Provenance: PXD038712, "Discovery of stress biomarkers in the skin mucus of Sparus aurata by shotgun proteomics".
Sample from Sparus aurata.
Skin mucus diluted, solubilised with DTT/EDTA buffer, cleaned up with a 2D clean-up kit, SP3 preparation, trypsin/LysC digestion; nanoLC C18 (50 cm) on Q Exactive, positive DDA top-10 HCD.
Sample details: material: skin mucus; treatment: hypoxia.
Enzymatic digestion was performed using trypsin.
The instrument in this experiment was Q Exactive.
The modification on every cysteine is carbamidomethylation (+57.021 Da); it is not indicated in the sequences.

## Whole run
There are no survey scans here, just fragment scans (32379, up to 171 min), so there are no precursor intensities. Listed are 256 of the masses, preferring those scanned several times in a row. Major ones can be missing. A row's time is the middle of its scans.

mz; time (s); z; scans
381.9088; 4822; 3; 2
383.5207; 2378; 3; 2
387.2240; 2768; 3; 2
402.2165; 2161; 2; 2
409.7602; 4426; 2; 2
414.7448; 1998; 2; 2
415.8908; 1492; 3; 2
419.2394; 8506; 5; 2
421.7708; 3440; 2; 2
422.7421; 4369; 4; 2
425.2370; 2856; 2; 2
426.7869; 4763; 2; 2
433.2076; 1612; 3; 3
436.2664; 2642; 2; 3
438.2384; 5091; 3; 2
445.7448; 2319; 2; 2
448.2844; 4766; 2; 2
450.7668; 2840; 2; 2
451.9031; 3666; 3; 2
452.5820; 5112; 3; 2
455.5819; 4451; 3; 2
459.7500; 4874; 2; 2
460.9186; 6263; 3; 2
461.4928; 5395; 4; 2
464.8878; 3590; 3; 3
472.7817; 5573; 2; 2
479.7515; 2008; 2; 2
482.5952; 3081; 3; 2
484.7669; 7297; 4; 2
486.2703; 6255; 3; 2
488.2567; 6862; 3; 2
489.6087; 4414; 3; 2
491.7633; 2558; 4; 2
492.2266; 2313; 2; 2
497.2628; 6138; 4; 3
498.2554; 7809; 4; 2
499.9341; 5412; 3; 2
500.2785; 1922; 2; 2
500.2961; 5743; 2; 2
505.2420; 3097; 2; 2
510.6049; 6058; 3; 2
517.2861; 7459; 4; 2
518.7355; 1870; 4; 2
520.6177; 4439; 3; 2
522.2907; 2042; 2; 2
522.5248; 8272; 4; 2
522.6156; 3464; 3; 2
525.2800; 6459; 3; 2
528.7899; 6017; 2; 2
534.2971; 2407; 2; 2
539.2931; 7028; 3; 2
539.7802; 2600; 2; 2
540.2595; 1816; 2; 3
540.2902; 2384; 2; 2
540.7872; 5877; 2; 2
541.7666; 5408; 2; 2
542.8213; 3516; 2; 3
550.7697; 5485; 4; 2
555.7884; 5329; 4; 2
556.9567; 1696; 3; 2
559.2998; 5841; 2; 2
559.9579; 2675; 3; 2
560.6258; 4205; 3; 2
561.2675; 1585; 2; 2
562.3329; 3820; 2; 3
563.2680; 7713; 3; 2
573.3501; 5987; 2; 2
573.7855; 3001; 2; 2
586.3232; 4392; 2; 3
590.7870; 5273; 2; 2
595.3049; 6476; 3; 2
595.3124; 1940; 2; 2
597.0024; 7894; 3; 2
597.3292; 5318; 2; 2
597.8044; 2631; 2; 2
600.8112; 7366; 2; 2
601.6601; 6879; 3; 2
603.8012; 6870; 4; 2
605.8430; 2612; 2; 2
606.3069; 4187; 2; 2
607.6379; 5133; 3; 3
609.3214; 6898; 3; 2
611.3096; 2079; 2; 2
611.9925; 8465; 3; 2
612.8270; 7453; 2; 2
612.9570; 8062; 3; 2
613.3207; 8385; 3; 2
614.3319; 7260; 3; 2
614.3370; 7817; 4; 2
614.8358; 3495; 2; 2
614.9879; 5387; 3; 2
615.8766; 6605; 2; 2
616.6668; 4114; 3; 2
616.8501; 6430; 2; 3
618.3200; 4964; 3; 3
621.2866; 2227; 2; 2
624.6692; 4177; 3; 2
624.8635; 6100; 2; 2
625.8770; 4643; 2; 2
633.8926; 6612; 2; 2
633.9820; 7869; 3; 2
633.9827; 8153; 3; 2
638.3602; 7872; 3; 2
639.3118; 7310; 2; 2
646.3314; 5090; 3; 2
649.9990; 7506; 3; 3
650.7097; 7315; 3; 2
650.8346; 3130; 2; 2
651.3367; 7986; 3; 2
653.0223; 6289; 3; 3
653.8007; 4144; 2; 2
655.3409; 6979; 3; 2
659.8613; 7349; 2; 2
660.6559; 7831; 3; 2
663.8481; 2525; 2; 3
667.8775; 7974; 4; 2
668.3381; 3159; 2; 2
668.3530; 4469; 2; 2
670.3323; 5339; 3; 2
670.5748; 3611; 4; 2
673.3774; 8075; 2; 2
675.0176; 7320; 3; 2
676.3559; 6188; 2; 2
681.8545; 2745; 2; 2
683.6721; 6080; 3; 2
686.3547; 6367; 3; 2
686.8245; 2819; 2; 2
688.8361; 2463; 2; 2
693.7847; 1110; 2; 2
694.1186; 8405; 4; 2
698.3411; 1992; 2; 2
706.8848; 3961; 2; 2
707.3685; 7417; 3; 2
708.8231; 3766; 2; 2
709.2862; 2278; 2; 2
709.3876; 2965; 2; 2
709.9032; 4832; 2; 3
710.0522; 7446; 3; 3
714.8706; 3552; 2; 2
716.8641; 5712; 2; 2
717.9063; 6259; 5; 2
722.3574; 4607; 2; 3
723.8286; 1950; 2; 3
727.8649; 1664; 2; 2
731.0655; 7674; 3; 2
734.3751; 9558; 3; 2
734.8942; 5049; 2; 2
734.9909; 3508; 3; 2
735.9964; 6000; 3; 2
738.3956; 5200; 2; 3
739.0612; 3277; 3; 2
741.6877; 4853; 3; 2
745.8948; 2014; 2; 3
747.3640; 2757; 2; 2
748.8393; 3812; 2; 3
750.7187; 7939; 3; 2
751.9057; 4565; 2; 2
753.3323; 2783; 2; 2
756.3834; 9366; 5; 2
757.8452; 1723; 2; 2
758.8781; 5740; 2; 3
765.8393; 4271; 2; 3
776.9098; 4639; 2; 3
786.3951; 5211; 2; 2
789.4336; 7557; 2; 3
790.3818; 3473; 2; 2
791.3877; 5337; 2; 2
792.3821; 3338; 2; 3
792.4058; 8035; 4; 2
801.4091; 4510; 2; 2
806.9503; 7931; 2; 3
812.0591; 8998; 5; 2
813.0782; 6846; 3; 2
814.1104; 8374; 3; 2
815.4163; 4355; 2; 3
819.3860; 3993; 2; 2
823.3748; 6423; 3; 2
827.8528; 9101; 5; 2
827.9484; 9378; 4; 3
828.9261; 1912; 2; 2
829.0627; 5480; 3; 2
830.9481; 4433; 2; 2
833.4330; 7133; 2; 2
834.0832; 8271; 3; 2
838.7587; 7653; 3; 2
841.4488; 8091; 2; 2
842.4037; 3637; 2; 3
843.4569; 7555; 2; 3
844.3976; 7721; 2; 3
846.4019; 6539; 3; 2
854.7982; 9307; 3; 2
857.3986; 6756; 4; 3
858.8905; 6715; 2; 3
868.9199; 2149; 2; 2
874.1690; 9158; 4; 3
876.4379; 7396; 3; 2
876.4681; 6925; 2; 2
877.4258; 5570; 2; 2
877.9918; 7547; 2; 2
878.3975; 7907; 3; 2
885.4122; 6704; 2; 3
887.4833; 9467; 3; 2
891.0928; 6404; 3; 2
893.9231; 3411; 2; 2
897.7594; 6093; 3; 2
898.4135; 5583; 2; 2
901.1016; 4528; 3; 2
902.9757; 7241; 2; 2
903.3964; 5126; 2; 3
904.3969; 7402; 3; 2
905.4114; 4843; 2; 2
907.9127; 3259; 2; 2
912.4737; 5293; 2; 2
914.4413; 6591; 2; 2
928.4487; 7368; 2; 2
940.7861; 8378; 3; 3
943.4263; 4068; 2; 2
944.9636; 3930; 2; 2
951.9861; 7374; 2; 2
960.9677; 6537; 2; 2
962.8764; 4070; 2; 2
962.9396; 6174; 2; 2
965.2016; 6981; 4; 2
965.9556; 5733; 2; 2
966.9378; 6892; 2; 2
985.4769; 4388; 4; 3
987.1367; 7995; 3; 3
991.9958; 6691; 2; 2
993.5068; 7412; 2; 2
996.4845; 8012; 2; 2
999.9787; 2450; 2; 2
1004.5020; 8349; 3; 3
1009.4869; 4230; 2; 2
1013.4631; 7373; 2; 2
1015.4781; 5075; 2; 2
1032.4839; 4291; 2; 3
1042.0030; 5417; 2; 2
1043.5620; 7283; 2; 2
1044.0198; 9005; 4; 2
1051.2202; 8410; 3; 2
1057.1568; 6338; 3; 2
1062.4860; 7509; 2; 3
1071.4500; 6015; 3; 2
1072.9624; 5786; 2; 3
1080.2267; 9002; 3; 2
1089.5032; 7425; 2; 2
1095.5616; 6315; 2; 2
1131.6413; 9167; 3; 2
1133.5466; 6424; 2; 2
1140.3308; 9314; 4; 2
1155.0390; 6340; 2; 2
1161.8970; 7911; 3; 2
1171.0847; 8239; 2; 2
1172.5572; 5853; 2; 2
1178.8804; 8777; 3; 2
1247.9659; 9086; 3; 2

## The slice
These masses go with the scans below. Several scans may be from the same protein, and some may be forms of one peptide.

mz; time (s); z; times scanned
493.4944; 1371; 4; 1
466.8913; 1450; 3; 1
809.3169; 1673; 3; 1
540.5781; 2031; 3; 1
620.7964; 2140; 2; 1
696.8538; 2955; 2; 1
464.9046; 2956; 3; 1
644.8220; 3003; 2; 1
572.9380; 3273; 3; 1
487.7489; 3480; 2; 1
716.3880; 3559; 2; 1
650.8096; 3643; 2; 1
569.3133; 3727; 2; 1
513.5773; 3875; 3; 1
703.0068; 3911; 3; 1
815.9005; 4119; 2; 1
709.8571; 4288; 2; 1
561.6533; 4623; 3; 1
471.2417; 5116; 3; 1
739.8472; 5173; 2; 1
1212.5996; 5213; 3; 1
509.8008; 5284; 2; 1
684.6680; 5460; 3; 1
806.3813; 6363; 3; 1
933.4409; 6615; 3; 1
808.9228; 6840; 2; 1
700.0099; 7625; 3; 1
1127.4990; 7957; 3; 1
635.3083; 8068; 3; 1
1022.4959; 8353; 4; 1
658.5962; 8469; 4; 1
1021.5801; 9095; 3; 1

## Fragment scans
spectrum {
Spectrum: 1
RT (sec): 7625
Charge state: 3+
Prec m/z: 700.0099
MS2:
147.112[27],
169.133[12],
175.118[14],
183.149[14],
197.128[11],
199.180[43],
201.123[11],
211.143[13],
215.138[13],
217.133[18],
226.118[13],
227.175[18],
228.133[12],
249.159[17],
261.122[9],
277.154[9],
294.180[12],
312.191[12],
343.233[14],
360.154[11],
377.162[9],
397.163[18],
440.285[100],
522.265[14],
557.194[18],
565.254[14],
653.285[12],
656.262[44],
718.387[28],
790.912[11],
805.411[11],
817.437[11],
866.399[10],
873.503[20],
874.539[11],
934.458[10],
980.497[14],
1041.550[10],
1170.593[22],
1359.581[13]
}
Fragment annotation: 147.112 is y1, 522.265 is y4, 718.387 is y6, 805.411 is y7, 934.458 is y8, 277.154 is b2, 249.159 is a2
Sequence: LYTLDVMEAQESPVFNNK
Conf.: 90%

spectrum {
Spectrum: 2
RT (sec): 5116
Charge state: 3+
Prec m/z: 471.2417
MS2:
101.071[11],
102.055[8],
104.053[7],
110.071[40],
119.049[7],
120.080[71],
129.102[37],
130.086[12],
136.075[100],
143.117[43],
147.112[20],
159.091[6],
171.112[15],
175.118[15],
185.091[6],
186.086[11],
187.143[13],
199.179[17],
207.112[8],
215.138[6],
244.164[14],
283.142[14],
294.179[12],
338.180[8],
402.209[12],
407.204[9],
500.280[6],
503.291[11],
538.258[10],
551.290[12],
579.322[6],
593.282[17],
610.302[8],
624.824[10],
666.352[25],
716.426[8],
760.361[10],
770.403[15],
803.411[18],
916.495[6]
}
Fragment annotation: 175.118 is y1, 503.291 is y4, 666.352 is y5, 803.411 is y6, 402.209 is y6 2+, 916.495 is y7, 551.290 is y9 2+, 624.824 is y10 2+, 283.142 is a2, 186.086 is internal GQ, 101.071 is Q immonium, 110.071 is H immonium, 120.080 is F immonium, 136.075 is Y immonium
Sequence: YFGQLHYLQSR
Conf.: 99%

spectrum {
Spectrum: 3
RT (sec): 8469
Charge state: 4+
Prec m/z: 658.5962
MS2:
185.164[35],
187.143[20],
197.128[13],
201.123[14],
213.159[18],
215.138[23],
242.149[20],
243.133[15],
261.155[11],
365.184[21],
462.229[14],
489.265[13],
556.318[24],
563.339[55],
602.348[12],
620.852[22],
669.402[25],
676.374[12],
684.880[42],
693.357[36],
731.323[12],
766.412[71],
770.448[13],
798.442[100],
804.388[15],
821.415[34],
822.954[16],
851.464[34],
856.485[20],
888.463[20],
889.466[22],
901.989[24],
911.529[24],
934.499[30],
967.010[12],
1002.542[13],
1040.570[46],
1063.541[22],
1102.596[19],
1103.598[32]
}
Fragment annotation: 462.229 is y4, 856.485 is y8, 563.339 is y10 2+, 620.852 is y11 2+, 684.880 is y12 2+, 766.412 is y13 2+, 822.954 is y14 2+, 851.464 is y15 2+, 901.989 is y16 2+, 676.374 is y12-NH3 2+
Sequence: GMLQQAAETGLYQDLRPALLGTER
Conf.: 90%
Probable co-eluting peptide: RTLQGLEIELQSQLSMK (3+, m/z 658.69): 365.184 is y3, 556.318 is b5, 669.402 is b6, 693.357 is y6, 798.442 is b7, 821.415 is y7, 911.529 is b8, 934.499 is y8, 1040.570 is b9, 1063.541 is y9

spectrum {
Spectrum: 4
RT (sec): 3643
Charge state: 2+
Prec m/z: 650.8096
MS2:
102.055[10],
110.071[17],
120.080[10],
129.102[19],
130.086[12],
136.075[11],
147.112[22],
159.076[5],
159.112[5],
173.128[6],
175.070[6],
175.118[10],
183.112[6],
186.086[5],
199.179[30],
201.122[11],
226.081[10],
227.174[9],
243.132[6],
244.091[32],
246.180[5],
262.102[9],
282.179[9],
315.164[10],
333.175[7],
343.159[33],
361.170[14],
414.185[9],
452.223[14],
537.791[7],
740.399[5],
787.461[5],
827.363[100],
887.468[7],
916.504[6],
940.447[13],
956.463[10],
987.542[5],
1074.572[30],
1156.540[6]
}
Fragment annotation: 175.118 is y1, 452.223 is y3, 827.363 is y6, 414.185 is y6 2+, 940.447 is y7, 175.070 is b2, 262.102 is b3, 361.170 is b4, 244.091 is b3-H2O, 343.159 is b4-H2O, 333.175 is a4, 136.075 is Y immonium
Sequence: SSSVIPYDYNR
Conf.: 99%
Probable co-eluting peptide: LISAEIERIEK (2+, m/z 650.88): 147.112 is y1, 227.174 is b2, 787.461 is y6, 916.504 is y7, 987.542 is y8, 1074.572 is y9

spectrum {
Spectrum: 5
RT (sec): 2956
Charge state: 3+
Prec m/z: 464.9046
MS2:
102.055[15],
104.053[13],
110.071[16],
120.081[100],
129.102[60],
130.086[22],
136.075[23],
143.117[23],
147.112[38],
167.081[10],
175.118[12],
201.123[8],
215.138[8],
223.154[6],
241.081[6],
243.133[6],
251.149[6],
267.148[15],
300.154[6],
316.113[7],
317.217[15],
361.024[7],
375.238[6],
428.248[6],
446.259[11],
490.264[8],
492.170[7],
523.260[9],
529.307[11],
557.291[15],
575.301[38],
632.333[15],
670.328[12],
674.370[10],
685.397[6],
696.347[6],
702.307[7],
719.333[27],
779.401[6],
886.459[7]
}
Fragment annotation: 147.112 is y1, 317.217 is y3, 446.259 is y4, 575.301 is y5, 674.370 is y6, 375.238 is b3, 490.264 is b4, 719.333 is b6, 129.102 is y1-H2O, 130.086 is y1-NH3, 428.248 is y4-H2O, 557.291 is y5-H2O, 702.307 is b6-NH3, 300.154 is internal EGL, 316.113 is internal EEG, 492.170 is internal FDND, 102.055 is E immonium, 120.081 is F immonium
Sequence: KVFDNDVEEGLK
Conf.: 99%

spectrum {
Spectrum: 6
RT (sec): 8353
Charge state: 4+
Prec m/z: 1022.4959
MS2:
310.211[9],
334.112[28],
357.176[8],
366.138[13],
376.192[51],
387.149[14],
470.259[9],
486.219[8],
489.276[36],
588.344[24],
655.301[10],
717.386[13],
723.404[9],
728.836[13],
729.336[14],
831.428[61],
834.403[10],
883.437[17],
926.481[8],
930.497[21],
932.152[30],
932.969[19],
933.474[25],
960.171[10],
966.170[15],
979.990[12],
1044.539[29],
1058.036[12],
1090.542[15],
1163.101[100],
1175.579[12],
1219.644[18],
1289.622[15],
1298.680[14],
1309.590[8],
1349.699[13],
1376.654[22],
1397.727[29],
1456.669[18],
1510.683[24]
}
Fragment annotation: -
Sequence: no reliable match

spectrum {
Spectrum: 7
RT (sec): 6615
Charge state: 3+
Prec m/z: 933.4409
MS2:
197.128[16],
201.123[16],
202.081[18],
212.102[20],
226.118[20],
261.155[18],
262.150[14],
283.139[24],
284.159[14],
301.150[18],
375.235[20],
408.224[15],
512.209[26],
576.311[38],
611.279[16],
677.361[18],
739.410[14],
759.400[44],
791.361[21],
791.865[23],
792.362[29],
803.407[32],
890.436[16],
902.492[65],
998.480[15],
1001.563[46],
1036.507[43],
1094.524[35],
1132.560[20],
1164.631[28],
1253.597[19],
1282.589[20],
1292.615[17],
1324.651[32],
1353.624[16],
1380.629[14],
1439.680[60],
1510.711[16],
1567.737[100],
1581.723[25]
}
Fragment annotation: 261.155 is y2, 408.224 is y3, 576.311 is y5, 677.361 is y6, 1036.507 is y9, 1292.615 is y11, 1094.524 is y19 2+, 197.128 is b2, 611.279 is b6, 512.209 is internal PNNGE
Sequence: VPNNGEPQADFSHLQQPFDTPAFNK
Conf.: 90%

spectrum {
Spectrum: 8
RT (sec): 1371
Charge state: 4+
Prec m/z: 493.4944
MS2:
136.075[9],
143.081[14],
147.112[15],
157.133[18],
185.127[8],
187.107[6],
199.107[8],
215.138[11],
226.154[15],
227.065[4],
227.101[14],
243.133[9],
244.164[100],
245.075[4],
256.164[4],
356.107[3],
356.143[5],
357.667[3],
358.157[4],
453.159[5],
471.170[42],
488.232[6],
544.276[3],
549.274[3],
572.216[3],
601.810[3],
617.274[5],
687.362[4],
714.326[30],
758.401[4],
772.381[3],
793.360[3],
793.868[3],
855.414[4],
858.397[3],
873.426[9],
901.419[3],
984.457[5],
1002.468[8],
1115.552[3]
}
Fragment annotation: 147.112 is y1, 244.164 is y2, 488.232 is y4, 617.274 is y5, 714.326 is y6, 357.667 is y6 2+, 793.868 is y14 2+, 858.397 is y15 2+, 143.081 is b2, 256.164 is b3, 226.154 is y2-H2O, 157.133 is internal AI-CO, 185.127 is internal AI, 199.107 is internal TP, 215.138 is internal IE-CO, 227.065 is internal ED-H2O, 227.101 is internal PE, 243.133 is internal IE, 245.075 is internal ED, 356.143 is internal PEE, 358.157 is internal IED, 471.170 is internal PEED
Sequence: AAIEDAKKEEATPEEDPK
Conf.: 90%

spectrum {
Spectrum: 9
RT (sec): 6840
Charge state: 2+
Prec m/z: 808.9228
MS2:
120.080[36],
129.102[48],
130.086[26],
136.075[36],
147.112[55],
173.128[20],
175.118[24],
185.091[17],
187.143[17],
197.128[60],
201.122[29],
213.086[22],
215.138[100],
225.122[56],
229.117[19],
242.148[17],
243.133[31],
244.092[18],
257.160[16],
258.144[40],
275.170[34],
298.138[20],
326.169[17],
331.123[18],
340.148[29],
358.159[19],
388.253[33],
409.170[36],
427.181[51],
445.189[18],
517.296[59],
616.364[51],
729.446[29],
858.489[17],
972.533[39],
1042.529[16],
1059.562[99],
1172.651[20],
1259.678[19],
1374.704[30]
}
Fragment annotation: 147.112 is y1, 275.170 is y2, 388.253 is y3, 517.296 is y4, 616.364 is y5, 729.446 is y6, 858.489 is y7, 972.533 is y8, 1059.562 is y9, 1172.651 is y10, 1259.678 is y11, 1374.704 is y12, 243.133 is b2, 358.159 is b3, 445.189 is b4, 129.102 is y1-H2O, 130.086 is y1-NH3, 257.160 is y2-H2O, 258.144 is y2-NH3, 1042.529 is y9-NH3, 225.122 is b2-H2O, 340.148 is b3-H2O, 427.181 is b4-H2O, 215.138 is a2, 173.128 is internal SL-CO, 201.122 is internal SL, 229.117 is internal LD, 242.148 is internal LQ, 244.092 is internal NE, 331.123 is internal SNE
Sequence: ELDSLSNEIVELQK
Conf.: 99%

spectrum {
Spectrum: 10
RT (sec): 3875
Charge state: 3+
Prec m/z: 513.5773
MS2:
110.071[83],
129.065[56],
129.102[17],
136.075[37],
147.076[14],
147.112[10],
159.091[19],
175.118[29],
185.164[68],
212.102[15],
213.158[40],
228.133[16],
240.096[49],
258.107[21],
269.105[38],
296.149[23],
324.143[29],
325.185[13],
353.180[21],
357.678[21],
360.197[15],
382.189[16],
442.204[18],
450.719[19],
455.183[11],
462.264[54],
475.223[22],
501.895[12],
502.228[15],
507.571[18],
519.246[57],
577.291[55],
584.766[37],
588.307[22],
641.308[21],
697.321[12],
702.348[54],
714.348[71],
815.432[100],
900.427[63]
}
Fragment annotation: 175.118 is y1, 462.264 is y4, 577.291 is y5, 714.348 is y6, 357.678 is y6 2+, 900.427 is y7, 450.719 is y7 2+, 519.246 is y8 2+, 584.766 is y9 2+, 641.308 is y10 2+, 258.107 is b2, 502.228 is b4, 697.321 is y6-NH3, 442.204 is y7-NH3 2+, 240.096 is b2-H2O, 353.180 is b3-H2O, 507.571 is prec-H2O 3+, 269.105 is internal MH, 296.149 is internal HW-CO, 324.143 is internal HW, 382.189 is internal IMH, 455.183 is internal MHW, 110.071 is H immonium, 159.091 is W immonium
Sequence: EQIMHWHDSLSR
Conf.: 99%

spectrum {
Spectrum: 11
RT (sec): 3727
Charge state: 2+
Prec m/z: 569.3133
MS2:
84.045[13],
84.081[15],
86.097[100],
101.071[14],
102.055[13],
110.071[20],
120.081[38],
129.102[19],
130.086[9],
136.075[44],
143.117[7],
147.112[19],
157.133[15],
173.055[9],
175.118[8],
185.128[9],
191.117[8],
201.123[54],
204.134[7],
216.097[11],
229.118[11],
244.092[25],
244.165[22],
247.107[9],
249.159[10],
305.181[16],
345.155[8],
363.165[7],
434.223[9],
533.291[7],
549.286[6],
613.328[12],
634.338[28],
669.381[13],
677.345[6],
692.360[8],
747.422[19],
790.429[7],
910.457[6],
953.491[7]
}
Fragment annotation: 147.112 is y1, 549.286 is y5, 677.345 is y6, 790.429 is y7, 953.491 is y8, 185.128 is b2, 129.102 is y1-H2O, 130.086 is y1-NH3, 157.133 is a2, 84.045 is Q-NH3 immonium, 84.081 is K-NH3 immonium, 86.097 is L/I immonium, 101.071 is Q immonium, 136.075 is Y immonium
Sequence: LAYLQSSLDK
Conf.: 99%
Probable co-eluting peptide: GDAFITVETGK (2+, m/z 569.29): 173.055 is b2, 204.134 is y2, 244.092 is b3, 305.181 is y3, 434.223 is y4, 533.291 is y5, 634.338 is y6, 747.422 is y7

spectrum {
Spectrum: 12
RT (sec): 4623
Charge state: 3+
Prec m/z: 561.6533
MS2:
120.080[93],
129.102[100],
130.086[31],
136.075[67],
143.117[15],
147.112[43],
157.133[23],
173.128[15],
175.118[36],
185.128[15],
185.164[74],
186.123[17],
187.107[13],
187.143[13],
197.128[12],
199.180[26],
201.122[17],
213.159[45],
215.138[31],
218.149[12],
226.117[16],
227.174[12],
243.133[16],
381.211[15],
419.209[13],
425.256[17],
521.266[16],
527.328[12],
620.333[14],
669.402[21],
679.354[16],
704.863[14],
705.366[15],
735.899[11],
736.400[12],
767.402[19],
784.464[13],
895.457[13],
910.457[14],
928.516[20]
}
Fragment annotation: 147.112 is y1, 218.149 is y2, 381.211 is y3, 928.516 is y8, 679.354 is y12 2+, 735.899 is y13 2+, 213.159 is b2, 129.102 is y1-H2O, 130.086 is y1-NH3, 201.122 is y2-NH3, 185.164 is a2, 136.075 is Y immonium, 736.400 is y13 2+ isotope
Sequence: VLLGKDEPLTHVYAK
Conf.: 90%

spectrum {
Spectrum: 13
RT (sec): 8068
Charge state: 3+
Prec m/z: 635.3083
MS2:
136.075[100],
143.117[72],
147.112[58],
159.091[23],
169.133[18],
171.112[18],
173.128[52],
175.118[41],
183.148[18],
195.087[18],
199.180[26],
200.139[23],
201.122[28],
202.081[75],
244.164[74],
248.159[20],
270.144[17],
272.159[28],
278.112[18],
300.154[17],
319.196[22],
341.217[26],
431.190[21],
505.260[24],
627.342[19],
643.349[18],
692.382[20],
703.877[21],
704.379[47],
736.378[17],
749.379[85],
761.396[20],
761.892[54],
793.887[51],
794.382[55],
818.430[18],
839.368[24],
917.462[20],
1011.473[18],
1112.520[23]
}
Fragment annotation: 147.112 is y1, 248.159 is y2, 319.196 is y3, 505.260 is y5, 749.379 is y7, 1011.473 is y9, 1112.520 is y10, 300.154 is b3, 793.887 is y14-H2O 2+, 272.159 is a3, 431.190 is internal DPFA, 794.382 is y14-H2O 2+ isotope
Sequence: (+42.01)-SGIQNLHTFDPFADATK
Conf.: 99%

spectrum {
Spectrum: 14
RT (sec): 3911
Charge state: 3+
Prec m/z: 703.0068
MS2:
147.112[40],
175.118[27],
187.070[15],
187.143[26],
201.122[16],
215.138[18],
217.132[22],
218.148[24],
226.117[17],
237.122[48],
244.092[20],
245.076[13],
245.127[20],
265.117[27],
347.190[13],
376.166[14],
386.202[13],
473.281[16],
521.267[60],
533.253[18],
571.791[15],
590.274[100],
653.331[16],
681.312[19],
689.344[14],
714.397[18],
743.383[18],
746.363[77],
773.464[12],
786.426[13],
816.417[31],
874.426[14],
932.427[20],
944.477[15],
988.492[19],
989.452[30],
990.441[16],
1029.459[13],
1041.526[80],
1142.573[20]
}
Fragment annotation: 147.112 is y1, 218.148 is y2, 347.190 is y3, 533.253 is y5, 590.274 is y6, 689.344 is y7, 746.363 is y8, 932.427 is y10, 989.452 is y11, 201.122 is y2-NH3, 244.092 is internal EGG, 376.166 is internal PFM
Sequence: KKPFMLDEEGGEGVGGEEAK
Conf.: 90%

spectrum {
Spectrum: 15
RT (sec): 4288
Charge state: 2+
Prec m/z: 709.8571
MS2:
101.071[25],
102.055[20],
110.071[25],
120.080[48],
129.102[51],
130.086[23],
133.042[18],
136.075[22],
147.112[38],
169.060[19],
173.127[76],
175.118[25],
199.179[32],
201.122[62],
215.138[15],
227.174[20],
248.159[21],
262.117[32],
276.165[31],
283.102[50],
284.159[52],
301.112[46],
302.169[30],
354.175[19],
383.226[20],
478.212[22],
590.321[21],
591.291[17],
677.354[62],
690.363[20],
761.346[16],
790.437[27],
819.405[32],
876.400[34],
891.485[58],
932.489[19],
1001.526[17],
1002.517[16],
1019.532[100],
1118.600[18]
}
Fragment annotation: 147.112 is y1, 248.159 is y2, 478.212 is y4, 591.291 is y5, 690.363 is y6, 819.405 is y7, 932.489 is y8, 301.112 is b3, 129.102 is y1-H2O, 130.086 is y1-NH3, 169.060 is b2-H2O, 283.102 is b3-H2O, 102.055 is a1
Sequence: EGNVSIEVIDDTK
Conf.: 99%
Probable co-eluting peptide: SITVQTISGTGSLR (2+, m/z 710.39): 175.118 is y1, 201.122 is b2, 302.169 is b3, 590.321 is y6, 677.354 is y7, 790.437 is y8, 891.485 is y9

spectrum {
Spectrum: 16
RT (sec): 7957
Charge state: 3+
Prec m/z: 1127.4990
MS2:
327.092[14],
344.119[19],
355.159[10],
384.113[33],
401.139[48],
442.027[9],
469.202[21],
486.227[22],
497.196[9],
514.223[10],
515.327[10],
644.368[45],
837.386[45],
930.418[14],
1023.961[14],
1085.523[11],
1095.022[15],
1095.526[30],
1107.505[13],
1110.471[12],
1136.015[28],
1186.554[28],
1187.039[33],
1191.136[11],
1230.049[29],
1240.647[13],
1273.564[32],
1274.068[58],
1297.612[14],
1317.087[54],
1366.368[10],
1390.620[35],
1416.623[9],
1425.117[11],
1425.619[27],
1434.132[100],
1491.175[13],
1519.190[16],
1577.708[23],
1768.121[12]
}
Fragment annotation: 515.327 is y4, 644.368 is y5, 1186.554 is y9, 837.386 is y13 2+, 930.418 is y15 2+, 1107.505 is y18 2+, 1136.015 is y19 2+, 1230.049 is y21 2+, 1273.564 is y22 2+, 1317.087 is y23 2+, 1390.620 is y24 2+, 1434.132 is y25 2+, 1519.190 is y27 2+, 344.119 is b3, 401.139 is b4, 514.223 is b5, 1110.471 is b11, 1425.117 is y25-H2O 2+, 1425.619 is y25-NH3 2+, 327.092 is b3-NH3, 384.113 is b4-NH3, 497.196 is b5-NH3, 486.227 is a5, 1274.068 is y22 2+ isotope
Sequence: NNDGISFSSSTGPAWADSERDYTYDELLNR
Conf.: 90%

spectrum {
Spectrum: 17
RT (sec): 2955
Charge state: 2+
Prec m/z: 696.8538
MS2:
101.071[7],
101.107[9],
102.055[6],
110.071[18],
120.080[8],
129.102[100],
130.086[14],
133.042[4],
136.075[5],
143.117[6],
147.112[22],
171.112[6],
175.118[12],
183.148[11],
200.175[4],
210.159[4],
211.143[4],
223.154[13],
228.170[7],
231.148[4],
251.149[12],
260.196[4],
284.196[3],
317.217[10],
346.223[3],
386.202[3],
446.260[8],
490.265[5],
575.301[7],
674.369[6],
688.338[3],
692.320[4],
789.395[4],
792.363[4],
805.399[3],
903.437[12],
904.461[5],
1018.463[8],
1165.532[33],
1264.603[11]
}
The same neutral mass as scan 5, at another charge and at about the same time. The peaks in common include that scan's b4, y1, y3, y4, y5 and y6.
Fragment annotation: 147.112 is y1, 260.196 is y2, 317.217 is y3, 446.260 is y4, 575.301 is y5, 674.369 is y6, 789.395 is y7, 903.437 is y8, 1018.463 is y9, 1165.532 is y10, 1264.603 is y11, 228.170 is b2, 490.265 is b4, 129.102 is y1-H2O, 130.086 is y1-NH3, 210.159 is b2-H2O, 211.143 is b2-NH3, 101.107 is a1, 200.175 is a2, 688.338 is prec-NH3 2+, 143.117 is internal GL-CO, 171.112 is internal GL, 102.055 is E immonium, 120.080 is F immonium
Sequence: KVFDNDVEEGLK
Conf.: 99%

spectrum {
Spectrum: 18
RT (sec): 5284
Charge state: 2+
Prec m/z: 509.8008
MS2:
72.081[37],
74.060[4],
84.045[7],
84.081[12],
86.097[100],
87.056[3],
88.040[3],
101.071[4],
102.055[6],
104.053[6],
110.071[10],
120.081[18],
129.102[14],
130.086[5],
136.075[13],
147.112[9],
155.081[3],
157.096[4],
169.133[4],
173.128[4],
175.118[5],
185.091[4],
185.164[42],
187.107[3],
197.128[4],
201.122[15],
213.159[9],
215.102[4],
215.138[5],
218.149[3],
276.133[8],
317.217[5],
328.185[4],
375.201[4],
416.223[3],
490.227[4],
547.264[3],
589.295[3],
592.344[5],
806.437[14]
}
Fragment annotation: 147.112 is y1, 218.149 is y2, 317.217 is y3, 592.344 is y5, 806.437 is y7, 213.159 is b2, 328.185 is b3, 129.102 is y1-H2O, 130.086 is y1-NH3, 201.122 is y2-NH3, 185.164 is a2, 187.107 is internal VD-CO, 215.102 is internal VD, 276.133 is internal FQ, 375.201 is internal VFQ, 490.227 is internal DVFQ, 72.081 is V immonium, 84.045 is Q-NH3 immonium, 84.081 is K-NH3 immonium, 86.097 is L/I immonium, 88.040 is D immonium, 101.071 is Q immonium, 120.081 is F immonium
Sequence: LVDVFQVAK
Conf.: 99%

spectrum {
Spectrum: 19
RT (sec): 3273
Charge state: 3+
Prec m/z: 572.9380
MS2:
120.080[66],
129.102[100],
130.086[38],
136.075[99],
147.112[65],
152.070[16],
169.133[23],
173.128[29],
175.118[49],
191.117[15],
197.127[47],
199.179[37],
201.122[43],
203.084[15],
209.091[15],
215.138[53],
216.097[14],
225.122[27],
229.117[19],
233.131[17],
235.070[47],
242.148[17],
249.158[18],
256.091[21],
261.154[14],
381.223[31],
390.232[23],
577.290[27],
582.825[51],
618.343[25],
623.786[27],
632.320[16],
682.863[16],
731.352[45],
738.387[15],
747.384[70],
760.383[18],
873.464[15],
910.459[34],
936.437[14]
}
Fragment annotation: 147.112 is y1, 390.232 is y4, 731.352 is y7, 623.786 is y11 2+, 129.102 is y1-H2O, 130.086 is y1-NH3, 225.122 is b2-H2O, 215.138 is a2, 136.075 is Y immonium
Sequence: ELDLTYNHPEDSGVK
Conf.: 90%

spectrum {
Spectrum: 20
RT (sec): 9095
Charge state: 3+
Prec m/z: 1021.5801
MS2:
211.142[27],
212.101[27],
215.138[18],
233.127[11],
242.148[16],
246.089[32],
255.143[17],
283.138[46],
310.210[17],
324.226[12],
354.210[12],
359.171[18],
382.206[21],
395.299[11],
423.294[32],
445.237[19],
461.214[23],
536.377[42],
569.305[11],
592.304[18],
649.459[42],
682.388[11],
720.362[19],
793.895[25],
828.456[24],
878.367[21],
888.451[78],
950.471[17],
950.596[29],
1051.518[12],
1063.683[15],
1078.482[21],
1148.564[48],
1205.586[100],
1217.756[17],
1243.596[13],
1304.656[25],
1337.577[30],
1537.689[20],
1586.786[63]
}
Fragment annotation: 445.237 is y5, 592.304 is y6, 720.362 is y8, 888.451 is y10, 1051.518 is y11, 1148.564 is y12, 1205.586 is y13, 1304.656 is y14, 1586.786 is y18, 793.895 is y18 2+, 211.142 is b2, 324.226 is b3, 423.294 is b4, 536.377 is b5, 649.459 is b6, 950.596 is b9, 1063.683 is b10, 1217.756 is b12-H2O, 395.299 is a4, 212.101 is internal PGG, 215.138 is internal TL, 242.148 is internal LQ, 283.138 is internal QPG, 310.210 is internal PLV, 359.171 is internal FGGP, 382.206 is internal PGGAV
Sequence: LPLVIIPFGLATLQPGGAVGPYPAGAFGGPSK
Conf.: 90%

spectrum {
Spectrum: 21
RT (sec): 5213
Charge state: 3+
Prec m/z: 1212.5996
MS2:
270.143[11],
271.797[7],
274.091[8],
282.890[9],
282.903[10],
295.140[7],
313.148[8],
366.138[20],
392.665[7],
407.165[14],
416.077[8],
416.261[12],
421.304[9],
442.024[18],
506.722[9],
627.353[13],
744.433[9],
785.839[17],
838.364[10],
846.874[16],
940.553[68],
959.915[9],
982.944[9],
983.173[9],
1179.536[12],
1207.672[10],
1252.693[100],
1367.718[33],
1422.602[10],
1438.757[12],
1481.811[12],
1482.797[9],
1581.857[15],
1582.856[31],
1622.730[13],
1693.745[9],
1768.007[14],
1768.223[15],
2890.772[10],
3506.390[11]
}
Fragment annotation: -
Sequence: unknown

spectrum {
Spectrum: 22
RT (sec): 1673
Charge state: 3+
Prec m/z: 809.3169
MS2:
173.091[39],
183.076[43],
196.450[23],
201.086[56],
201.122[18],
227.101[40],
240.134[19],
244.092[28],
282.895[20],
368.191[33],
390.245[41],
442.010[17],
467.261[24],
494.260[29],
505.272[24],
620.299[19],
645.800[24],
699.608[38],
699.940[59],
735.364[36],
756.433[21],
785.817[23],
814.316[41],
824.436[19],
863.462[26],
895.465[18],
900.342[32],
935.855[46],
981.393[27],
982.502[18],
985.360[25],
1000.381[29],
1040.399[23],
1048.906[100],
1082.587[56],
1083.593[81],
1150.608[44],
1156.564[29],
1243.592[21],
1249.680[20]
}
Fragment annotation: 390.245 is y3, 505.272 is y4, 620.299 is y5, 981.393 is y8, 814.316 is y13 2+, 900.342 is y15 2+, 935.855 is y16 2+, 1000.381 is y17 2+, 1048.906 is y18 2+, 699.608 is y18 3+, 201.086 is b2, 1040.399 is y18-NH3 2+, 183.076 is b2-H2O, 173.091 is a2, 244.092 is internal AGD, 699.940 is y18 3+ isotope
Sequence: EAEPEAGDDREMDMDDDDSRK
Conf.: 99%

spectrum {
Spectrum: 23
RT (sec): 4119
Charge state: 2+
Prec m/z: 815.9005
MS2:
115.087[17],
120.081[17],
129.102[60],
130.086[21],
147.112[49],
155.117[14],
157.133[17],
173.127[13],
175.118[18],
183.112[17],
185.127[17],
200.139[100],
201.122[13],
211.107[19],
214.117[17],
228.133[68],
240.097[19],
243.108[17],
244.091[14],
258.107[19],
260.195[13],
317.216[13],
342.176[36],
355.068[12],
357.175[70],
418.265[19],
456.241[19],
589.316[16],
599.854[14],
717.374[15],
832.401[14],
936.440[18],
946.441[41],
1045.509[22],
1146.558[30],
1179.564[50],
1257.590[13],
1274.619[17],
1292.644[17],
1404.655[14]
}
Fragment annotation: 147.112 is y1, 260.195 is y2, 589.316 is y5, 717.374 is y6, 832.401 is y7, 946.441 is y8, 1045.509 is y9, 1146.558 is y10, 1274.619 is y11, 228.133 is b2, 357.175 is b3, 129.102 is y1-H2O, 130.086 is y1-NH3, 1257.590 is y11-NH3, 211.107 is b2-NH3, 200.139 is a2, 173.127 is internal TV-CO, 183.112 is internal TV-H2O, 201.122 is internal TV, 214.117 is internal VN, 240.097 is internal EQ-H2O, 244.091 is internal DQ, 258.107 is internal EQ
Sequence: NLEQTVNDQAEEIK
Conf.: 99%

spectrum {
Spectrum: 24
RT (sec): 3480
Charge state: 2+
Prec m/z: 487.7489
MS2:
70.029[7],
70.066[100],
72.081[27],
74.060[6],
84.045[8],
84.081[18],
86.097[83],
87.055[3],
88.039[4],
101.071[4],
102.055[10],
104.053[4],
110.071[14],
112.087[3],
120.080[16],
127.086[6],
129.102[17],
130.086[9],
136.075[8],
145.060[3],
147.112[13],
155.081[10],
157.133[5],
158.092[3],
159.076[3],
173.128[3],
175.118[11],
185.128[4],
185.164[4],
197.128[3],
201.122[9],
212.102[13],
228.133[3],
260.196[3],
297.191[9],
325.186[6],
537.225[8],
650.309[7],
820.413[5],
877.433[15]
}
Fragment annotation: 175.118 is y1, 537.225 is y4, 650.309 is y5, 820.413 is y7, 877.433 is y8, 155.081 is b2, 212.102 is b3, 325.186 is b4, 158.092 is y1-NH3, 127.086 is a2, 297.191 is a4, 228.133 is internal GGL, 70.066 is P immonium, 86.097 is L/I immonium, 104.053 is M immonium, 112.087 is R-NH3 immonium
Sequence: PGGLICMAR
Conf.: 99%

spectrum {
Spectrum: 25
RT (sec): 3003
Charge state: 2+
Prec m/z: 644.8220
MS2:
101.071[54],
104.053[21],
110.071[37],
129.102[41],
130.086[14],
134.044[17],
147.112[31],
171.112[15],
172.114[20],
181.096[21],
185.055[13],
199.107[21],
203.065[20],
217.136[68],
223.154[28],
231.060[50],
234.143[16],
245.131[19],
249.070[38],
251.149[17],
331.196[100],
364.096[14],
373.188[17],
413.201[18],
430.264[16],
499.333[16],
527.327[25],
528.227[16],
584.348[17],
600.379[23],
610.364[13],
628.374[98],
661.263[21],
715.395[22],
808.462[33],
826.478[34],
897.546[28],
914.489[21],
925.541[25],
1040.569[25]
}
Fragment annotation: 134.044 is y1, 249.070 is y2, 364.096 is y3, 661.263 is y6, 527.327 is b5, 628.374 is b6, 826.478 is b8, 925.541 is b9, 1040.569 is b10, 231.060 is y2-H2O, 610.364 is b6-H2O, 808.462 is b8-H2O, 499.333 is a5, 600.379 is a6, 897.546 is a9, 413.201 is internal PTVD, 528.227 is internal PTVDD
Sequence: RGVTITPTVDDD
Conf.: 99%

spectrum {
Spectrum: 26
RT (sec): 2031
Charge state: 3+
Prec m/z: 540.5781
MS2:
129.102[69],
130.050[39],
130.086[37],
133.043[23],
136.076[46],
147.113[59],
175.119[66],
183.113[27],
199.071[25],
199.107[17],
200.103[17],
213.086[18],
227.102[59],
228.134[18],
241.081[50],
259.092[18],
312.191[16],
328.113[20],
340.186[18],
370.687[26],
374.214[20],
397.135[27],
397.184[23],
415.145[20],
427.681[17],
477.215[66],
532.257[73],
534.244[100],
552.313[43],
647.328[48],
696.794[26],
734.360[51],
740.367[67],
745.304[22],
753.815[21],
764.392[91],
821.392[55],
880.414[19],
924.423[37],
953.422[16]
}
Fragment annotation: 175.119 is y1, 552.313 is y4, 764.392 is y6, 924.423 is y7, 696.794 is y11 2+, 753.815 is y12 2+, 228.134 is b2, 745.304 is y12-NH3 2+, 133.043 is C(cam) immonium, 136.076 is Y immonium
Sequence: LNSEDHCPDYTIR
Conf.: 99%

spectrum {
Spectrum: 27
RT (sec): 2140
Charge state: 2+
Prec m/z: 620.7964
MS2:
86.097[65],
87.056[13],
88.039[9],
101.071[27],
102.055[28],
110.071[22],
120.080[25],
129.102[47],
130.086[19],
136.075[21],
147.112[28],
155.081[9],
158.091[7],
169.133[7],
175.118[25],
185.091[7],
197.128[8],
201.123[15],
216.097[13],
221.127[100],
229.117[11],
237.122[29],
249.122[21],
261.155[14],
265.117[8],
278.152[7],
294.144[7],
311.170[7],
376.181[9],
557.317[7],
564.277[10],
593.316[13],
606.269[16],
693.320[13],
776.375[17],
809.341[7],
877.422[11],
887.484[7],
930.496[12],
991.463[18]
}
Fragment annotation: 147.112 is y1, 261.155 is y2, 376.181 is y3, 606.269 is y5, 776.375 is y7, 877.422 is y8, 991.463 is y9, 249.122 is b2, 129.102 is y1-H2O, 130.086 is y1-NH3, 221.127 is a2, 216.097 is internal NT, 86.097 is L/I immonium, 87.056 is N immonium, 88.039 is D immonium, 102.055 is E immonium, 120.080 is F immonium
Sequence: TFNTGITEDNK isolated at M+1
Conf.: 99%

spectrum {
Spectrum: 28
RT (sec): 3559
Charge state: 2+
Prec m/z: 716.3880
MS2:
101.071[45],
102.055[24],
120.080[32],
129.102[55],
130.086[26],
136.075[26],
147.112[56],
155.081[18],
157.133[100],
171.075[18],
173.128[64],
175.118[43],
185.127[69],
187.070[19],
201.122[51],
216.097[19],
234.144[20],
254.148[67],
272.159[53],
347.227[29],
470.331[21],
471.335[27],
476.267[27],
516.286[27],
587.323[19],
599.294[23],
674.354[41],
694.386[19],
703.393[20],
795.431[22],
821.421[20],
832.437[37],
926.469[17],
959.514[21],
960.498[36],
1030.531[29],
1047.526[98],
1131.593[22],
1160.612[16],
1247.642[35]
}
Fragment annotation: 147.112 is y1, 347.227 is y3, 476.267 is y4, 703.393 is y6, 832.437 is y7, 960.498 is y8, 1047.526 is y9, 1160.612 is y10, 1247.642 is y11, 185.127 is b2, 272.159 is b3, 129.102 is y1-H2O, 130.086 is y1-NH3, 254.148 is b3-H2O, 157.133 is a2, 173.128 is internal LS-CO, 201.122 is internal LS, 216.097 is internal SQ, 101.071 is Q immonium, 102.055 is E immonium
Sequence: ALSLSQEQVETVK
Conf.: 99%

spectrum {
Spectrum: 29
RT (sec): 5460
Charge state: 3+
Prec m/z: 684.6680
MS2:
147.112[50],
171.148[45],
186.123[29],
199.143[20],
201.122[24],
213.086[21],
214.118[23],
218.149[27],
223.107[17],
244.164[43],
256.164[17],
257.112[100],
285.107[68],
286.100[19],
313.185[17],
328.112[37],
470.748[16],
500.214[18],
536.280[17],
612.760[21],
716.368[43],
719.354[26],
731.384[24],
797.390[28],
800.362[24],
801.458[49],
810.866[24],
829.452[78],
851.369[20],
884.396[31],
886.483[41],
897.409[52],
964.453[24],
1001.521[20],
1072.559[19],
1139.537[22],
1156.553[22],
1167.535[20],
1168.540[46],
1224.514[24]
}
Fragment annotation: 147.112 is y1, 536.280 is y4, 797.390 is y6, 1139.537 is y9
Sequence: KKEPSDDLNDLNFFNQK
Conf.: 90%

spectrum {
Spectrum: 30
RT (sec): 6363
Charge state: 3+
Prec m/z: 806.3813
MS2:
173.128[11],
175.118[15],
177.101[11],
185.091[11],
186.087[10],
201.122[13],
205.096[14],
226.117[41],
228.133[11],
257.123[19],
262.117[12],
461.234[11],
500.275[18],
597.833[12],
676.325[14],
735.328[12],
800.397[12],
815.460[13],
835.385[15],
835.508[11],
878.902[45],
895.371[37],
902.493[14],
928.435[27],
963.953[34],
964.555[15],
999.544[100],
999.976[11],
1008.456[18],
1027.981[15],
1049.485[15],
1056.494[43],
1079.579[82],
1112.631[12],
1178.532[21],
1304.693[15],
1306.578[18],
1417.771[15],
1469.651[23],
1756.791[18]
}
Fragment annotation: 676.325 is y5, 1049.485 is y8, 1178.532 is y9, 1306.578 is y10, 1469.651 is y11, 735.328 is y11 2+, 1756.791 is y14, 878.902 is y14 2+, 928.435 is y15 2+, 963.953 is y16 2+, 1027.981 is y18 2+, 1056.494 is y19 2+, 835.385 is b10, 186.087 is internal GGA, 257.123 is internal GGAA, 262.117 is internal GFG
Sequence: TGFGGAAVSSLYQEEMIREEDK
Conf.: 99%

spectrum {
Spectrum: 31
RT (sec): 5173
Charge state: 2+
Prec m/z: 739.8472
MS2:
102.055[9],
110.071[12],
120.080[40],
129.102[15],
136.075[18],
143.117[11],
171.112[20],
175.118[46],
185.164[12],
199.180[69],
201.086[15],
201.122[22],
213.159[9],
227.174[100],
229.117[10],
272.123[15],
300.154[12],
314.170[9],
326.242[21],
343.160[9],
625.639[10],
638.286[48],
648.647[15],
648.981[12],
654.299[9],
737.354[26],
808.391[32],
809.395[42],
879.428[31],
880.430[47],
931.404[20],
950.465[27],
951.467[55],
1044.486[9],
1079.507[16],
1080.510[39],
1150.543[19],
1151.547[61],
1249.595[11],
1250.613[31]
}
Fragment annotation: 175.118 is y1, 654.299 is y5, 931.404 is y7, 1044.486 is b9, 120.080 is F immonium, 136.075 is Y immonium
Sequence: QTGFINYYGMQR isolated at M+1
Conf.: 50%

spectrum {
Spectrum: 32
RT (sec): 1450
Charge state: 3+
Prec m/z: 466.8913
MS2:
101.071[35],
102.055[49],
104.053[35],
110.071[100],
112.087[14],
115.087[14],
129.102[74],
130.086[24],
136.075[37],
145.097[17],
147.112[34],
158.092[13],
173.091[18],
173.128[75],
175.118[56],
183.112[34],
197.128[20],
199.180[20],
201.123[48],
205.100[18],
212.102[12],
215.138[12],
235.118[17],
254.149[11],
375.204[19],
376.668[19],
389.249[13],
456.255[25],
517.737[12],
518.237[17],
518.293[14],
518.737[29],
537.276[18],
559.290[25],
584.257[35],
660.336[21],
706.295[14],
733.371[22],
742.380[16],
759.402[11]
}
Fragment annotation: 175.118 is y1, 389.249 is y3, 518.293 is y4, 205.100 is b3 2+, 376.668 is b6 2+, 158.092 is y1-NH3, 102.055 is E immonium, 110.071 is H immonium, 112.087 is R-NH3 immonium
Sequence: HRDVEDEELTR
Conf.: 99%

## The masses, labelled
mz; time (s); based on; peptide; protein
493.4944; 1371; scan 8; AAIEDAKKEEATPEEDPK; nap1l4a
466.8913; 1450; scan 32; HRDVEDEELTR; RBM45
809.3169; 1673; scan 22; EAEPEAGDDREMDMDDDDSRK; EIF2S2
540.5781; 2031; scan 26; LNSEDHCPDYTIR; ptprc
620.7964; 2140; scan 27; TFNTGITEDNK isolated at M+1; ptprc
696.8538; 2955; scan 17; KVFDNDVEEGLK; EIF2S2
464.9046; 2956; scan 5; KVFDNDVEEGLK; EIF2S2
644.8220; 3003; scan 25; RGVTITPTVDDD; EIF2S3B
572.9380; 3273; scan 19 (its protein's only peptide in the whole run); ELDLTYNHPEDSGVK; B30.2/SPRY domain-containing protein (A0A671YS03) (rests on one peptide)
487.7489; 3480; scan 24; PGGLICMAR; Methyltransferase-like protein 27 (A0A671UQD7)
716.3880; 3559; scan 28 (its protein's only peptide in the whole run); ALSLSQEQVETVK; NRBP2 (rests on one peptide)
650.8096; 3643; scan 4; SSSVIPYDYNR; ptprc
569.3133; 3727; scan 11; LAYLQSSLDK; PTPN23
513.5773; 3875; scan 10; EQIMHWHDSLSR; SERPINA4
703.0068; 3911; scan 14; KKPFMLDEEGGEGVGGEEAK; EIF2S2
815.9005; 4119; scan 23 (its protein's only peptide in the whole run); NLEQTVNDQAEEIK; RB1CC1 (rests on one peptide)
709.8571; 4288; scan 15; EGNVSIEVIDDTK; PUS7
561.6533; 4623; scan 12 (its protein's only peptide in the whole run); VLLGKDEPLTHVYAK; PSMG3 (rests on one peptide)
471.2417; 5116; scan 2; YFGQLHYLQSR; PTPN23
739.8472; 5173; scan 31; QTGFINYYGMQR isolated at M+1 (only a guess); PUS7, if the peptide is right
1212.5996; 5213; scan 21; unknown; -
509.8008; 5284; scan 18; LVDVFQVAK; ptprc
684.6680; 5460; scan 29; KKEPSDDLNDLNFFNQK; EIF2S2
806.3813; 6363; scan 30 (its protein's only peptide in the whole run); TGFGGAAVSSLYQEEMIREEDK; ACBD6 (rests on one peptide)
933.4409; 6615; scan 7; VPNNGEPQADFSHLQQPFDTPAFNK; NRDC
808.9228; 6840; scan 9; ELDSLSNEIVELQK; EPS15
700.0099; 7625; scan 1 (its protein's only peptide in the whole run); LYTLDVMEAQESPVFNNK; VPS25 (rests on one peptide)
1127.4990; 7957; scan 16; NNDGISFSSSTGPAWADSERDYTYDELLNR; EIF2S2
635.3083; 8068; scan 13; (+42.01)-SGIQNLHTFDPFADATK; EIF1
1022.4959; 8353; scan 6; unknown; -
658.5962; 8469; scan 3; GMLQQAAETGLYQDLRPALLGTER; Methyltransferase-like protein 27 (A0A671UQD7)
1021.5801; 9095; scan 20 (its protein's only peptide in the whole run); LPLVIIPFGLATLQPGGAVGPYPAGAFGGPSK; Arrestin C-terminal-like domain-containing protein (A0A671Y5A4) (rests on one peptide)

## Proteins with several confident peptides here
- Scans 2 and 11: 2 peptides of Tyrosine-protein phosphatase non-receptor type 23 (PTPN23, A0A671VJB7). These scans cover residues 71-81 and 270-279 of its 1940 residues.
- Scans 3 and 24: 2 peptides of Methyltransferase-like protein 27 (LOC115591624, A0A671UQD7). These scans cover residues 99-122 and 158-166 of its 241 residues.
- Scans 4, 18, 26 and 27: 4 peptides of Receptor-type tyrosine-protein phosphatase C (ptprc, A0A671Y4P1). These scans cover residues 821-833, 997-1007, 1012-1022 and 1226-1234 of its 1361 residues.
- Scans 5, 14, 16, 17, 22 and 29: 5 peptides of Eukaryotic translation initiation factor 2 subunit 2 (EIF2S2, A0A671VTR2). These scans cover residues 44-63, 69-105, 113-124 and 176-205 of its 356 residues.